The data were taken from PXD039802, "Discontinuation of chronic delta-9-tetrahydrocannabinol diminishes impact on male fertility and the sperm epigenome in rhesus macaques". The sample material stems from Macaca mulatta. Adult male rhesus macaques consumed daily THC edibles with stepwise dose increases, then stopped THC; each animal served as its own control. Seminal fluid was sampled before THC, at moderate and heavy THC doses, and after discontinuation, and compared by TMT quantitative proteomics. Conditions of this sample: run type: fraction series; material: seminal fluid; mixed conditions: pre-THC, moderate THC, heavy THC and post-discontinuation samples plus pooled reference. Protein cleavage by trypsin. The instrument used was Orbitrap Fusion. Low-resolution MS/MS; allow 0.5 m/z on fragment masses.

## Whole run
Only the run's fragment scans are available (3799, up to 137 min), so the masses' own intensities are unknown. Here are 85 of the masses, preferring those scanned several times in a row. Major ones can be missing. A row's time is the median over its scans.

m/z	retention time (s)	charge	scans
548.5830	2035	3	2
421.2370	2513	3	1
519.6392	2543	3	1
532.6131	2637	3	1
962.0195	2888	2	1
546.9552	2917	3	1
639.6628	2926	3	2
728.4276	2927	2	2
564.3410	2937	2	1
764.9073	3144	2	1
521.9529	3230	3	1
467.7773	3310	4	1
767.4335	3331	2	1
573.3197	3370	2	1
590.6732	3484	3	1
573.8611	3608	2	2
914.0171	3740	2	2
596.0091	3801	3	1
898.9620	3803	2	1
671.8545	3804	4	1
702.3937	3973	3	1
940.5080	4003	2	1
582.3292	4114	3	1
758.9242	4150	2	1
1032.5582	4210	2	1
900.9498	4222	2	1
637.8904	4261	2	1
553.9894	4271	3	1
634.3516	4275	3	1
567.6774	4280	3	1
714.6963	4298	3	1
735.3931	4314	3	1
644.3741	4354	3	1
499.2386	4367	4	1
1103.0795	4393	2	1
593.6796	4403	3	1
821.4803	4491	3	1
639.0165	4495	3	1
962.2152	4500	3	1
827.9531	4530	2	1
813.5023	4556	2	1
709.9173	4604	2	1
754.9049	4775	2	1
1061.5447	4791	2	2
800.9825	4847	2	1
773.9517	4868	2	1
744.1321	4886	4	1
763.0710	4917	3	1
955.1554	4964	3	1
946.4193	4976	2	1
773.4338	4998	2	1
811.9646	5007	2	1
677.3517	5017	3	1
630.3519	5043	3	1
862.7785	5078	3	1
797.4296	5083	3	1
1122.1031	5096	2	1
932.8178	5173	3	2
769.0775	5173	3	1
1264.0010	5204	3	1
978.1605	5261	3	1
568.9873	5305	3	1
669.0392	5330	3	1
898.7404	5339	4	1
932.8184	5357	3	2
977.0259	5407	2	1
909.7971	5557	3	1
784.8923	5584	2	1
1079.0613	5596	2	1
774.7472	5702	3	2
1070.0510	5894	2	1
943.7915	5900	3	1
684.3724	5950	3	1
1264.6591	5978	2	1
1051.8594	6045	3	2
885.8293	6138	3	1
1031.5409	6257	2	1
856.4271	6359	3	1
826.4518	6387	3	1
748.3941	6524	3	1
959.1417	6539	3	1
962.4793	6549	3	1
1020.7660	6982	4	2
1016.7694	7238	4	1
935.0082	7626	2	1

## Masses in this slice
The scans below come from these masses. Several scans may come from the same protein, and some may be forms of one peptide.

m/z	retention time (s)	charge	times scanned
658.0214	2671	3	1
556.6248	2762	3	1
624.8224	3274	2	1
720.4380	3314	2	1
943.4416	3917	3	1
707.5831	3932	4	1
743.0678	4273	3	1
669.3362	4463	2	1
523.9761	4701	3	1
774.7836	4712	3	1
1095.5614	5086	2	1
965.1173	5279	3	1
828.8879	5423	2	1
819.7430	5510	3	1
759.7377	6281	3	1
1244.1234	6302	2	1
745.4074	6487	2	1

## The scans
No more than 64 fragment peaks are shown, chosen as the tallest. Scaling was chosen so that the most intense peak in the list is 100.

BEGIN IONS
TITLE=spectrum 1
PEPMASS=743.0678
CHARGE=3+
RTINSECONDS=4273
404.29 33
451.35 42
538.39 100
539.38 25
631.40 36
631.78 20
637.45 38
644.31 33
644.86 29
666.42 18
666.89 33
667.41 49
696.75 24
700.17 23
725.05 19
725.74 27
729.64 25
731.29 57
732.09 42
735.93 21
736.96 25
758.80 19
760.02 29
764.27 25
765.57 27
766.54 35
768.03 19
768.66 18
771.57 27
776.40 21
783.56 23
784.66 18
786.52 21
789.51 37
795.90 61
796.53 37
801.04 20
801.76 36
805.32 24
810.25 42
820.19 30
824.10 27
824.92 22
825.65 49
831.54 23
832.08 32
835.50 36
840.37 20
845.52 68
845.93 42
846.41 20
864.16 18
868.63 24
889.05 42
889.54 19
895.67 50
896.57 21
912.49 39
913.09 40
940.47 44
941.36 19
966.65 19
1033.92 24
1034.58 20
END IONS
Annotation:
* 404.29 = b1
* 451.35 = y1
* 538.39 = y2
* 539.38 = y2 13C
* 631.40 = b8(2+)
* 637.45 = y3
* 644.31 = y9(2+)
* 666.89 = b9(2+)
* 731.29 = b10(2+)
* 766.54 = y4
* 795.90 = b11(2+)
* 845.52 = b12(2+)
* 864.16 = y12(2+)
* 889.05 = b13(2+)
* 895.67 = y5
* 896.57 = y5 13C
* 912.49 = y13(2+)
* 940.47 = b5
* 941.36 = b5 13C
* 966.65 = y6
Plausible peptides:
1. [TMTpro]-VPFYEPSHAEEVSK[TMTpro]	very high

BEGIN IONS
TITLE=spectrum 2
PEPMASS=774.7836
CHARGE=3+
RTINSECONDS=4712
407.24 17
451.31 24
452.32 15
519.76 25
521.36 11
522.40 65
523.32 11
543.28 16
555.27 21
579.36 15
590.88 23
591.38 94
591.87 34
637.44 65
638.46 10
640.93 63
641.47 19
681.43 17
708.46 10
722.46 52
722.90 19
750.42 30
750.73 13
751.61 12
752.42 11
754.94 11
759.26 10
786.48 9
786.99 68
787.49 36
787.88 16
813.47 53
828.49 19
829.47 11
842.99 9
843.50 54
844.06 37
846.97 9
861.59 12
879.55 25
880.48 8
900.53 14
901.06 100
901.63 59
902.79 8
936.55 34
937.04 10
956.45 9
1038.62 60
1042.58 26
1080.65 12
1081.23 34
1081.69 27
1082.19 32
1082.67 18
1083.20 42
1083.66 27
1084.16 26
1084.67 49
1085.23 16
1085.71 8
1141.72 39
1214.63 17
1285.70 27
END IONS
Annotation:
* 451.31 = y1
* 522.40 = y2
* 523.32 = y2 13C
* 591.38 = b5(2+)
* 637.44 = y3
* 638.46 = y3 13C
* 640.93 = b6(2+)
* 722.46 = b7(2+)
* 750.42 = y4
* 786.99 = b8(2+)
* 843.50 = b9(2+)
* 879.55 = y5
* 880.48 = y5 13C
* 901.06 = b10(2+)
* 936.55 = b11(2+)
* 1042.58 = y6
* 1141.72 = y7
Plausible peptides:
1. [TMTpro]-K[TMTpro]ESLDVYELDAK[TMTpro]	very high

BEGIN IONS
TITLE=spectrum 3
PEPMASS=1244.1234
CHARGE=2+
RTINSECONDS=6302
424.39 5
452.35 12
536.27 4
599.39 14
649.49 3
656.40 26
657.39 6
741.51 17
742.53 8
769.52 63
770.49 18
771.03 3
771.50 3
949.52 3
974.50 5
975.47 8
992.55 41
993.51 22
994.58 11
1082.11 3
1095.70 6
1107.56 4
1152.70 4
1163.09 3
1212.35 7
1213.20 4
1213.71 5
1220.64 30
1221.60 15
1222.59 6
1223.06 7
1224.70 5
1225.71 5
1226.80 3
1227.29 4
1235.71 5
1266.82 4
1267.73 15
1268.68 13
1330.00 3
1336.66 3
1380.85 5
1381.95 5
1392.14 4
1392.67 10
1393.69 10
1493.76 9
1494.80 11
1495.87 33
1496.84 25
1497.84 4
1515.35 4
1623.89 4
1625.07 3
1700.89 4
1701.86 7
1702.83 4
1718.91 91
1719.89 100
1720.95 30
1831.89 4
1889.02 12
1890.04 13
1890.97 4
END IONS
Annotation:
* 424.39 = a1
* 452.35 = b1
* 536.27 = y4
* 599.39 = b2
* 649.49 = y5
* 656.40 = b3
* 657.39 = b3 13C
* 741.51 = a4
* 769.52 = b4
* 770.49 = b4 13C
* 974.50 = y8-18
* 975.47 = y8-17
* 992.55 = y8
* 993.51 = y8 13C
* 994.58 = b6
* 1095.70 = b7
* 1107.56 = y9
* 1152.70 = b8
* 1220.64 = y10
* 1221.60 = y10 13C
* 1267.73 = b9
* 1268.68 = b9 13C
* 1380.85 = b10
* 1381.95 = b10 13C
* 1392.67 = y12
* 1393.69 = y12 13C
* 1493.76 = y13
* 1495.87 = b11
* 1496.84 = b11 13C
* 1623.89 = b12
* 1625.07 = b12 13C
* 1700.89 = y15-18
* 1701.86 = y15-17
* 1702.83 = y15-17 13C
* 1718.91 = y15
* 1719.89 = y15 13C
* 1831.89 = y16
* 1889.02 = y17
* 1890.04 = y17 13C
Plausible peptides:
1. [TMTpro]-FFGLPQTGDLDQNTIETMR	very high

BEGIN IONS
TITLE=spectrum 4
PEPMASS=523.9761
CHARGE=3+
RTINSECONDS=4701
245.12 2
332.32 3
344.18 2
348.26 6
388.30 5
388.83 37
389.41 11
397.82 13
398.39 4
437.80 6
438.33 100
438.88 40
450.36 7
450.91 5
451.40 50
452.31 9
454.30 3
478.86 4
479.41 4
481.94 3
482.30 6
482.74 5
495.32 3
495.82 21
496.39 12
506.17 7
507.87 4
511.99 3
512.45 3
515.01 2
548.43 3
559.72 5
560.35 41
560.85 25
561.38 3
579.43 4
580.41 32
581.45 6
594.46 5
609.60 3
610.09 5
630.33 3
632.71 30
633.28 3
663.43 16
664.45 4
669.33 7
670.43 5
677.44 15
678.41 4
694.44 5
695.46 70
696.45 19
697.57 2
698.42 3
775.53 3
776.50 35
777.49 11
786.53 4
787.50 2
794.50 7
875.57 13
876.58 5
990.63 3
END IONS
Annotation:
* 388.83 = b4(2+)
* 397.82 = y4(2+)
* 438.33 = b5(2+)
* 451.40 = y1
* 452.31 = y1 13C
* 454.30 = y5(2+)
* 495.82 = b6(2+)
* 560.35 = b7(2+)
* 580.41 = y2
* 581.45 = y2 13C
* 663.43 = b3
* 664.45 = b3 13C
* 677.44 = y3-18
* 695.46 = y3
* 696.45 = y3 13C
* 776.50 = b4
* 777.49 = b4 13C
* 794.50 = y4
* 875.57 = b5
* 876.58 = b5 13C
* 990.63 = b6
Plausible peptides:
1. [TMTpro]-VMQIVDEK[TMTpro]	very high

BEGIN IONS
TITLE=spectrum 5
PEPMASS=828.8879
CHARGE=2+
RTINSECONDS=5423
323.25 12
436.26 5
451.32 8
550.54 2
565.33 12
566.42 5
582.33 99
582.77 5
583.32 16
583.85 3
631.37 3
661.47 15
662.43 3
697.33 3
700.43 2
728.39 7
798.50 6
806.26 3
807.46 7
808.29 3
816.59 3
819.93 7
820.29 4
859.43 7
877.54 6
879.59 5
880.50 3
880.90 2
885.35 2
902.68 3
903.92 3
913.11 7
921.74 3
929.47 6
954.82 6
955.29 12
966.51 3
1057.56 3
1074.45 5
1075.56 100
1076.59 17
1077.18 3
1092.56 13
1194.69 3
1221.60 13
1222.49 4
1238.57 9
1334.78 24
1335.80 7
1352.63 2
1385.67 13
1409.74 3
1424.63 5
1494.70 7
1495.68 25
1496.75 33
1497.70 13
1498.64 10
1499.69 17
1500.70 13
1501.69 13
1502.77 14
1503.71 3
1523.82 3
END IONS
Annotation:
* 436.26 = b1
* 565.33 = b2
* 566.42 = b2 13C
* 582.33 = y4
* 697.33 = y5
* 700.43 = a3
* 728.39 = b3
* 798.50 = y6
* 819.93 = precursor-18(2+)
* 859.43 = b4
* 929.47 = y7
* 1057.56 = b6-18
* 1074.45 = y8-18
* 1075.56 = b6
* 1076.59 = b6 13C
* 1092.56 = y8
* 1221.60 = y9
* 1222.49 = y9 13C
* 1238.57 = b7
* 1385.67 = b8
Plausible peptides:
1. [TMTpro]-MEYMTDYFPR	very high

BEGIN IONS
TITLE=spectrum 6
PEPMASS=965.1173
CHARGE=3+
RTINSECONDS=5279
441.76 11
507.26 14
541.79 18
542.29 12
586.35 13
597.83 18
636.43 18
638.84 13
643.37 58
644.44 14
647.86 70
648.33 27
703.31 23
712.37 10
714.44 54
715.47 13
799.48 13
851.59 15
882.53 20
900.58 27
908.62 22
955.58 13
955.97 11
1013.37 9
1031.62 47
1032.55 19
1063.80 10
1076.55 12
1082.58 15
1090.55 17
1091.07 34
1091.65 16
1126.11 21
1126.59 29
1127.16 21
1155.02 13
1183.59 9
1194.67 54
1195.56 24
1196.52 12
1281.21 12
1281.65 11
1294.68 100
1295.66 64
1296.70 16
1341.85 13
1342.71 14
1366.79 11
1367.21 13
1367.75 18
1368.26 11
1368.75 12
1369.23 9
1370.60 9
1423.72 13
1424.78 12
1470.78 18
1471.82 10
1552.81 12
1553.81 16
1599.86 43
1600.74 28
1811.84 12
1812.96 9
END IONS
Annotation:
* 541.79 = y12(2+)
* 586.35 = y6
* 636.43 = b3
* 638.84 = y14-18(2+)
* 643.37 = y7
* 644.44 = y7 13C
* 647.86 = y14(2+)
* 712.37 = y15(2+)
* 714.44 = y8
* 715.47 = y8 13C
* 799.48 = b4
* 851.59 = y9
* 882.53 = b5-18
* 900.58 = b5
* 908.62 = y10
* 1031.62 = b6
* 1032.55 = b6 13C
* 1082.58 = y12
* 1090.55 = b16(2+)
* 1126.11 = b17(2+)
* 1194.67 = b7
* 1195.56 = b7 13C
* 1281.21 = b21(2+)
* 1294.68 = y14
* 1295.66 = y14 13C
* 1341.85 = b8
* 1423.72 = y15
* 1424.78 = y15 13C
* 1470.78 = b9
* 1471.82 = b9 13C
* 1552.81 = y16
* 1599.86 = b10
* 1600.74 = b10 13C
* 1811.84 = b12
* 1812.96 = b12 13C
Plausible peptides:
1. [TMTpro]-PSFYTMYFEEPDSSGHAGGPVSAR	very high

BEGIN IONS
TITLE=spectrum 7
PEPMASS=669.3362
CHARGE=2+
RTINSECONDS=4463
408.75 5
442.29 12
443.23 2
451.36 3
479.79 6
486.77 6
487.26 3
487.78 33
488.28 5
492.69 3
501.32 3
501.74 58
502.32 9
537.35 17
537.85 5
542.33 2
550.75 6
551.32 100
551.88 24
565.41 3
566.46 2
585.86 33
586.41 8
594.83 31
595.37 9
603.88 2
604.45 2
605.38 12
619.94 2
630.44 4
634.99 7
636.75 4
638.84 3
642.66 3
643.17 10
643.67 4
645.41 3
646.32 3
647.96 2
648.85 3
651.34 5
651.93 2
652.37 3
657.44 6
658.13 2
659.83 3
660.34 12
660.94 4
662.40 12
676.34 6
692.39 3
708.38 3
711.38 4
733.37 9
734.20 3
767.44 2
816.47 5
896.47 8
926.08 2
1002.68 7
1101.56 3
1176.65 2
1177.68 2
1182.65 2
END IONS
Annotation:
* 442.29 = b1
* 443.23 = b1 13C
* 501.74 = b6(2+)
* 551.32 = b7(2+)
* 585.86 = b8-18(2+)
* 594.83 = b8(2+)
* 605.38 = b2
* 660.34 = precursor-18(2+)
* 662.40 = b3
* 676.34 = y6
* 733.37 = y7
* 734.20 = y7 13C
* 816.47 = b5
* 896.47 = y8
* 1002.68 = b6
* 1101.56 = b7
Plausible peptides:
1. [TMTpro]-HYGPGWVSM	very high

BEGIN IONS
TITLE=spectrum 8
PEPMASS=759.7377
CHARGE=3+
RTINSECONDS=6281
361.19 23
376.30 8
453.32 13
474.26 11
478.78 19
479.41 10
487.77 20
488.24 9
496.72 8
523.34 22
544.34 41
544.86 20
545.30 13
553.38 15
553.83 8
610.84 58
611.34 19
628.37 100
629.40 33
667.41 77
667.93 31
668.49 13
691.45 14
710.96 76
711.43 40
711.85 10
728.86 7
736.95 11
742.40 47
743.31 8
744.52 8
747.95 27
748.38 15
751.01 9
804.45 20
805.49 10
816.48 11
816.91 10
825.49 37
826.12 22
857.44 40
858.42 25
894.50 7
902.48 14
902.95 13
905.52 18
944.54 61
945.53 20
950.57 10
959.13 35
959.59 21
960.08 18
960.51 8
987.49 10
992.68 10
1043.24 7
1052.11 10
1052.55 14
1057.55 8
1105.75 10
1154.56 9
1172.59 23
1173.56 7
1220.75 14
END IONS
Annotation:
* 361.19 = y3
* 376.30 = b1
* 474.26 = y4
* 523.34 = b2
* 610.84 = b9(2+)
* 628.37 = y6
* 629.40 = y6 13C
* 667.41 = b10(2+)
* 691.45 = b4
* 710.96 = b11(2+)
* 742.40 = y7
* 743.31 = y7 13C
* 804.45 = b5
* 805.49 = b5 13C
* 816.48 = b13-18(2+)
* 825.49 = b13(2+)
* 857.44 = y8
* 858.42 = y8 13C
* 902.48 = b15(2+)
* 905.52 = b6
* 944.54 = y9
* 945.53 = y9 13C
* 959.13 = b16(2+)
* 987.49 = b17(2+)
* 992.68 = b7
* 1043.24 = b18-18(2+)
* 1052.11 = b18(2+)
* 1057.55 = y10
* 1105.75 = b8
* 1154.56 = y11-18
* 1172.59 = y11
* 1173.56 = y11 13C
* 1220.75 = b9
Plausible peptides:
1. [TMTpro]-AFPALTSLDLSDNPGLGER	very high

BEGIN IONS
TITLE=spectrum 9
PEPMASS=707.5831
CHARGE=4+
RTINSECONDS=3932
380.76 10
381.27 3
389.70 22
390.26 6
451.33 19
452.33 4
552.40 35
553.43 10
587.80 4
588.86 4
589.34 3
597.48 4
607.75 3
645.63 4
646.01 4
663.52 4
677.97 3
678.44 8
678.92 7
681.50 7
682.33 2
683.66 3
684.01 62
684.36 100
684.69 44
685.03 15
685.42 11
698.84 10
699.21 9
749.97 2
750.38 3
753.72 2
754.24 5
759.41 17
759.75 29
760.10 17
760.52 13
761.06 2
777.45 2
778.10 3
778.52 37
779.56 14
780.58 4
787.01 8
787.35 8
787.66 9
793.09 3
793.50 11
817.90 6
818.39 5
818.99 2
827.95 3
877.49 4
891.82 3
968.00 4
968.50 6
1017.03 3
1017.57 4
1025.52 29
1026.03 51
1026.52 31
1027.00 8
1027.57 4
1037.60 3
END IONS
Annotation:
* 389.70 = y4(2+) or b3(2+)
* 451.33 = y1
* 452.33 = y1 13C
* 552.40 = y2
* 553.43 = y2 13C
* 681.50 = y3
* 682.33 = y3 13C
* 684.01 = y14(3+) or b13(3+)
* 750.38 = a3
* 759.75 = b15(3+)
* 778.52 = y4
* 779.56 = y4 13C
* 817.90 = b9(2+)
* 877.49 = b4
* 1025.52 = y14(2+) or b13(2+)
* 1037.60 = b5
Plausible peptides:
1. [TMTpro]-YFYVC[Carbamidomethyl]HYC[Carbamidomethyl]HEGNDPETK[TMTpro]	very high

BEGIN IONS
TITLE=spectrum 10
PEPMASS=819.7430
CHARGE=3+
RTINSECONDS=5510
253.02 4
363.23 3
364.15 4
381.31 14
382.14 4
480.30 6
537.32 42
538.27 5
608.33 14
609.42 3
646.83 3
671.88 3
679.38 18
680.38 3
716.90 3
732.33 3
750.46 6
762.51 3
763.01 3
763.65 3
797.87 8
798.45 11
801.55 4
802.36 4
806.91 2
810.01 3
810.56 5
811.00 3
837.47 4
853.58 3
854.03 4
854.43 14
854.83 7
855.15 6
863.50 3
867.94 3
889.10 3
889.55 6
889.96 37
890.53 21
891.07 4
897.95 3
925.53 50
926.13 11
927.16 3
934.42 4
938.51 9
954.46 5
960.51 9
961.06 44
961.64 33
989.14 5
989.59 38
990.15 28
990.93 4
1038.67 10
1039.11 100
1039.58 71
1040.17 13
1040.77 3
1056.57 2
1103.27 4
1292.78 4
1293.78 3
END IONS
Annotation:
* 363.23 = y3-18
* 381.31 = y3
* 382.14 = y3 13C
* 480.30 = y4
* 537.32 = y5
* 538.27 = y5 13C
* 608.33 = y6
* 609.42 = y6 13C
* 679.38 = y7
* 750.46 = y8
* 762.51 = b12(2+)
* 797.87 = b13(2+)
* 811.00 = y17(2+)
* 837.47 = b5
* 854.43 = b14(2+)
* 863.50 = y9
* 889.96 = b15(2+)
* 925.53 = b16(2+)
* 938.51 = b6
* 960.51 = y20-18(2+)
* 961.06 = b17(2+)
* 989.59 = b18(2+)
* 1039.11 = b19(2+)
* 1103.27 = b20(2+)
* 1292.78 = b10
* 1293.78 = b10 13C
Plausible peptides:
1. [TMTpro]-NTGMETPTGVC[Carbamidomethyl]AALAAAGVQPH	very high

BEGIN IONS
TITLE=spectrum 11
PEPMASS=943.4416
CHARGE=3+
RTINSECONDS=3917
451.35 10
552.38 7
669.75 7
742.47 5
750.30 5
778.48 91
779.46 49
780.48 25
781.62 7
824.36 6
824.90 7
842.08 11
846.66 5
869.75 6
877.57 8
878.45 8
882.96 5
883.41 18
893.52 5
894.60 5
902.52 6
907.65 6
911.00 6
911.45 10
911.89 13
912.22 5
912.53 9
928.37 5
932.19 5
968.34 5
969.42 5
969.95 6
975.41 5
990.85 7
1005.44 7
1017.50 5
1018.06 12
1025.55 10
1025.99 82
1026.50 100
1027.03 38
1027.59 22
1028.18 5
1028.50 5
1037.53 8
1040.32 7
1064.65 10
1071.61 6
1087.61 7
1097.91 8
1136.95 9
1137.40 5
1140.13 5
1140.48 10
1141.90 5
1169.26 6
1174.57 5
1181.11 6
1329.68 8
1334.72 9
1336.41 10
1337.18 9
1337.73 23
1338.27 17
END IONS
Annotation:
* 451.35 = y1
* 552.38 = y2
* 778.48 = y4 or b3
* 877.57 = b4
* 893.52 = y5
* 911.00 = b11(2+)
* 1025.55 = y14(2+) or b13(2+)
* 1037.53 = b5
* 1064.65 = y7
* 1174.57 = b6
* 1337.73 = b7
Plausible peptides:
1. [TMTpro]-YFYVC[Carbamidomethyl]HYC[Carbamidomethyl]HEGNDPETK[TMTpro] selected as M+1	very high

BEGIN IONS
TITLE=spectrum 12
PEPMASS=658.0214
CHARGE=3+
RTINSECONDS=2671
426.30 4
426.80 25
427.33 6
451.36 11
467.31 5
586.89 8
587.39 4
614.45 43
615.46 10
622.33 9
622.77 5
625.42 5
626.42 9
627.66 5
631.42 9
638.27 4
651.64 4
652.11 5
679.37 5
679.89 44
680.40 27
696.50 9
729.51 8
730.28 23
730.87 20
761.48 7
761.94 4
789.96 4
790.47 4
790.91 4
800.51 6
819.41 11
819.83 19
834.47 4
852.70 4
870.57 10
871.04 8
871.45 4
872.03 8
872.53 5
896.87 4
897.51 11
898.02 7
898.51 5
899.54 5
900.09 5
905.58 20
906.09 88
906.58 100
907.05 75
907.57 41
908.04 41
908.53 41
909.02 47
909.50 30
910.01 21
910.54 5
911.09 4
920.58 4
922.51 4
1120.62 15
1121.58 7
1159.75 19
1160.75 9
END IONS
Annotation:
* 426.80 = b2(2+)
* 451.36 = y1
* 586.89 = b4(2+)
* 614.45 = y2
* 615.46 = y2 13C
* 622.33 = b5(2+)
* 679.89 = b6(2+)
* 729.51 = y3
* 761.48 = b7(2+)
* 800.51 = y4
* 852.70 = b2
* 1120.62 = y6
* 1121.58 = y6 13C
Plausible peptides:
1. [TMTpro]-K[TMTpro]DC[Carbamidomethyl]C[Carbamidomethyl]ADYK[TMTpro]	high

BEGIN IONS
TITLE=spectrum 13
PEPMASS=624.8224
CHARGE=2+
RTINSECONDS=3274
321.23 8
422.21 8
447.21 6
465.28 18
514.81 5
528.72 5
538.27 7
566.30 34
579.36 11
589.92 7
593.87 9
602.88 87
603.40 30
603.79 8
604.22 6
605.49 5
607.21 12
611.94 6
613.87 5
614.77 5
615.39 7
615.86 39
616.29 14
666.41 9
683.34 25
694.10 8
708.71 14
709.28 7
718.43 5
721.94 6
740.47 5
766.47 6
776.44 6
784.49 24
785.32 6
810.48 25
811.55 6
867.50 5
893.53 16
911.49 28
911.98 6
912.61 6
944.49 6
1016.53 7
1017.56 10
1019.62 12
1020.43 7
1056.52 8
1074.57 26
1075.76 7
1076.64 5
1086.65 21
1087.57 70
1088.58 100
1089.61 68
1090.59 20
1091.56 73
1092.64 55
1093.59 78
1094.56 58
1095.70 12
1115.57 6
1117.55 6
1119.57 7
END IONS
Annotation:
* 321.23 = y2-17
* 422.21 = y3-17
* 465.28 = b1
* 538.27 = a2
* 566.30 = b2
* 615.86 = precursor-18(2+)
* 666.41 = y5-17
* 683.34 = y5
* 766.47 = y6-18
* 784.49 = y6
* 785.32 = y6 13C
* 810.48 = b4
* 811.55 = b4 13C
* 893.53 = b5-18
* 911.49 = b5
* 1056.52 = b6-18
* 1074.57 = b6
* 1075.76 = b6 13C
Plausible peptides:
1. [TMTpro]-C[Carbamidomethyl]TPFTYR	very high

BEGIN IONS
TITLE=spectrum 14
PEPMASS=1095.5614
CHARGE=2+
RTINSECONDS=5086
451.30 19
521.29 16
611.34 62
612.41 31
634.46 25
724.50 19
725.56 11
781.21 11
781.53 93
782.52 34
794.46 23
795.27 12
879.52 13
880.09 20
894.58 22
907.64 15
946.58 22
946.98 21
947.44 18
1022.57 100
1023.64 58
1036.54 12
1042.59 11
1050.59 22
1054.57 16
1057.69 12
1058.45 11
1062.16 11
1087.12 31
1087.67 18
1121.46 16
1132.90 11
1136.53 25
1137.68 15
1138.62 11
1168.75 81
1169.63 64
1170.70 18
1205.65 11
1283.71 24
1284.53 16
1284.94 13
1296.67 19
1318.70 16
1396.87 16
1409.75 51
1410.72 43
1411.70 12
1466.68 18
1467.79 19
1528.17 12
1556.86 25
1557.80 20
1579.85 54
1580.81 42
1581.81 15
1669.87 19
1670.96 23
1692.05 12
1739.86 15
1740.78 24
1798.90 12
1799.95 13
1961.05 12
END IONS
Annotation:
* 451.30 = y1
* 521.29 = b2
* 611.34 = y2
* 612.41 = y2 13C
* 634.46 = b3
* 724.50 = y3
* 725.56 = y3 13C
* 781.53 = y4
* 782.52 = y4 13C
* 794.46 = b4
* 795.27 = b4 13C
* 879.52 = a5
* 894.58 = y5
* 907.64 = b5
* 1022.57 = b6
* 1023.64 = b6 13C
* 1054.57 = y6
* 1136.53 = b7
* 1137.68 = b7 13C
* 1168.75 = y7
* 1169.63 = y7 13C
* 1283.71 = y8
* 1284.53 = y8 13C
* 1296.67 = b8
* 1396.87 = y9
* 1409.75 = b9
* 1410.72 = b9 13C
* 1466.68 = b10
* 1467.79 = b10 13C
* 1556.86 = y10
* 1557.80 = y10 13C
* 1579.85 = b11
* 1580.81 = b11 13C
* 1669.87 = y11
* 1670.96 = y11 13C
* 1739.86 = b12
* 1798.90 = y12
* 1799.95 = y12 13C
Plausible peptides:
1. [TMTpro]-SELC[Carbamidomethyl]LDNC[Carbamidomethyl]IGIC[Carbamidomethyl]K[TMTpro]	very high

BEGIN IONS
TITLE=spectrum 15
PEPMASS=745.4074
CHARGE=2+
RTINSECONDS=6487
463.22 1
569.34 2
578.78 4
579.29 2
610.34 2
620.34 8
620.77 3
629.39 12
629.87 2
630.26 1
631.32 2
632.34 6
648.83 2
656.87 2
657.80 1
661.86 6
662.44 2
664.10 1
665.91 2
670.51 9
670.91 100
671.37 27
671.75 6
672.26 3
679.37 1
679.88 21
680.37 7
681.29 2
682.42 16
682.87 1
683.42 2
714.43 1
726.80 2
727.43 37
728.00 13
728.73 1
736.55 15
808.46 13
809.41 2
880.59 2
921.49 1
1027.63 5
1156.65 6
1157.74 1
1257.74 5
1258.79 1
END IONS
Annotation:
* 569.34 = b2
* 682.42 = b3
* 736.55 = precursor-18(2+)
* 808.46 = y7
* 809.41 = y7 13C
* 880.59 = b5
* 1027.63 = b6
* 1156.65 = b7
* 1157.74 = b7 13C
* 1257.74 = b8
* 1258.79 = b8 13C
Plausible peptides:
1. [TMTpro]-TYLPTFETTI	high

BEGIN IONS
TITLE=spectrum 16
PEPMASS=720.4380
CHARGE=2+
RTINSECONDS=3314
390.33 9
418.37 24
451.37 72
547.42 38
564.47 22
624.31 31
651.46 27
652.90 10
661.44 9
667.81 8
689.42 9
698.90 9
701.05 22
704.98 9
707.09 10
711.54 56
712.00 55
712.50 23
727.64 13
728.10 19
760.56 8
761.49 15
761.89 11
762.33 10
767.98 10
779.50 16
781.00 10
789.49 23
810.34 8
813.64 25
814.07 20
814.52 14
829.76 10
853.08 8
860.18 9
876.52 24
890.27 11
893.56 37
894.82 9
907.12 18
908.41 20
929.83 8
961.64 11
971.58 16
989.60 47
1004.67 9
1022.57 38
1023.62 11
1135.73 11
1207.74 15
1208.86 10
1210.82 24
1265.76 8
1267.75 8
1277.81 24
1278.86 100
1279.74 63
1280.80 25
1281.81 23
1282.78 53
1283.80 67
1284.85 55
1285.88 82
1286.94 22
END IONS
Annotation:
* 390.33 = a1
* 418.37 = b1
* 451.37 = y1
* 547.42 = b2
* 564.47 = y2
* 651.46 = y3
* 661.44 = b3
* 711.54 = precursor-18(2+)
* 761.49 = y4-18 or a4
* 779.50 = y4
* 789.49 = b4
* 876.52 = b5
* 893.56 = y5
* 961.64 = a6
* 971.58 = b6-18
* 989.60 = b6
* 1022.57 = y6
* 1023.62 = y6 13C
Plausible peptides:
1. [TMTpro]-LENQSLK[TMTpro]	very high

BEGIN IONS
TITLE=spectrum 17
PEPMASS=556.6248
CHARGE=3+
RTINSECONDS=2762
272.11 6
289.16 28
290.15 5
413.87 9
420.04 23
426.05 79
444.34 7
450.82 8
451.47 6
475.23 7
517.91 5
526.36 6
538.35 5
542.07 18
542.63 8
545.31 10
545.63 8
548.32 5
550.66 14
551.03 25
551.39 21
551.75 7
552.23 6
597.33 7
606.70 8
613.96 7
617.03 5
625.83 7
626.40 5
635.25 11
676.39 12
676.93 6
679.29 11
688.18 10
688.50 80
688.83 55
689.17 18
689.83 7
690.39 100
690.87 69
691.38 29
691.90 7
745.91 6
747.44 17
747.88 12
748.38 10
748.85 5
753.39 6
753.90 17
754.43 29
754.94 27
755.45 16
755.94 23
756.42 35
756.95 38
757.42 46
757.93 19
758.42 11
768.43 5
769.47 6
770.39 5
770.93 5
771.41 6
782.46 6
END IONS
Annotation:
* 289.16 = y2
* 475.23 = y4
* 550.66 = precursor-18(3+)
* 597.33 = b7(2+)
* 625.83 = b8(2+)
* 635.25 = y5
* 690.39 = b9(2+)
* 747.44 = b10(2+)
* 768.43 = b4-17
* 782.46 = y6
Plausible peptides:
1. [TMTpro]-RLPNTFC[Carbamidomethyl]GENR	very high

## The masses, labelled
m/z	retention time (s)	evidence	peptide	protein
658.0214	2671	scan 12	[TMTpro]-K[TMTpro]DC[Carbamidomethyl]C[Carbamidomethyl]ADYK[TMTpro]	ENPP3
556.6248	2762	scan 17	[TMTpro]-RLPNTFC[Carbamidomethyl]GENR	CRISP1
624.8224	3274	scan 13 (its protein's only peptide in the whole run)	[TMTpro]-C[Carbamidomethyl]TPFTYR	Putative protease inhibitor WAP8 (F7HTE2) (rests on one peptide)
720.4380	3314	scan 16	[TMTpro]-LENQSLK[TMTpro]	MMP2
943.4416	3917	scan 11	[TMTpro]-YFYVC[Carbamidomethyl]HYC[Carbamidomethyl]HEGNDPETK[TMTpro] selected as M+1	CRISP1
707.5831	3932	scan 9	[TMTpro]-YFYVC[Carbamidomethyl]HYC[Carbamidomethyl]HEGNDPETK[TMTpro]	CRISP1
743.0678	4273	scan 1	[TMTpro]-VPFYEPSHAEEVSK[TMTpro]	ENPP3
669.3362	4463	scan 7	[TMTpro]-HYGPGWVSM	PPIB
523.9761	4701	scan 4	[TMTpro]-VMQIVDEK[TMTpro]	ASAH1
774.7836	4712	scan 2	[TMTpro]-K[TMTpro]ESLDVYELDAK[TMTpro]	ASAH1
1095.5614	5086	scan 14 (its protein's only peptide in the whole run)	[TMTpro]-SELC[Carbamidomethyl]LDNC[Carbamidomethyl]IGIC[Carbamidomethyl]K[TMTpro]	KLHL10 (rests on one peptide)
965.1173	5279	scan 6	[TMTpro]-PSFYTMYFEEPDSSGHAGGPVSAR	ENPP3
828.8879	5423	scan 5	[TMTpro]-MEYMTDYFPR	ENPP3
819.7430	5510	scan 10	[TMTpro]-NTGMETPTGVC[Carbamidomethyl]AALAAAGVQPH	Monocyte differentiation antigen CD14 (G7MUY7)
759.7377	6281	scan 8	[TMTpro]-AFPALTSLDLSDNPGLGER	Monocyte differentiation antigen CD14 (G7MUY7)
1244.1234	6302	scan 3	[TMTpro]-FFGLPQTGDLDQNTIETMR	MMP2
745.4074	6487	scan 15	[TMTpro]-TYLPTFETTI	ENPP3

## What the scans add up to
- Scans 1, 5, 6, 12 and 15: 5 peptides of Ectonucleotide pyrophosphatase/phosphodiesterase family member 3 (ENPP3, F6TH66). These scans cover residues 123-130, 314-337, 383-392, 544-557 and 865-874 of its 874 residues.
- Scans 2 and 4: 2 peptides of Acid ceramidase (ASAH1, F6S5E6). These scans cover residues 109-116 and 315-326 of its 411 residues.
- Scans 3 and 16: 2 peptides of 72 kDa type IV collagenase (MMP2, H9Z1R6). These scans cover residues 80-98 and 640-646 of its 660 residues.
- Scans 8 and 10: 2 peptides of Monocyte differentiation antigen CD14 (EGK_16922, G7MUY7). These scans cover residues 202-220 and 241-262 of its 385 residues.
- Scans 9, 11 and 17: 2 peptides of Cysteine-rich secretory protein 1 (CRISP1, Q9XSD3). These scans cover residues 93-103 and 169-185 of its 249 residues.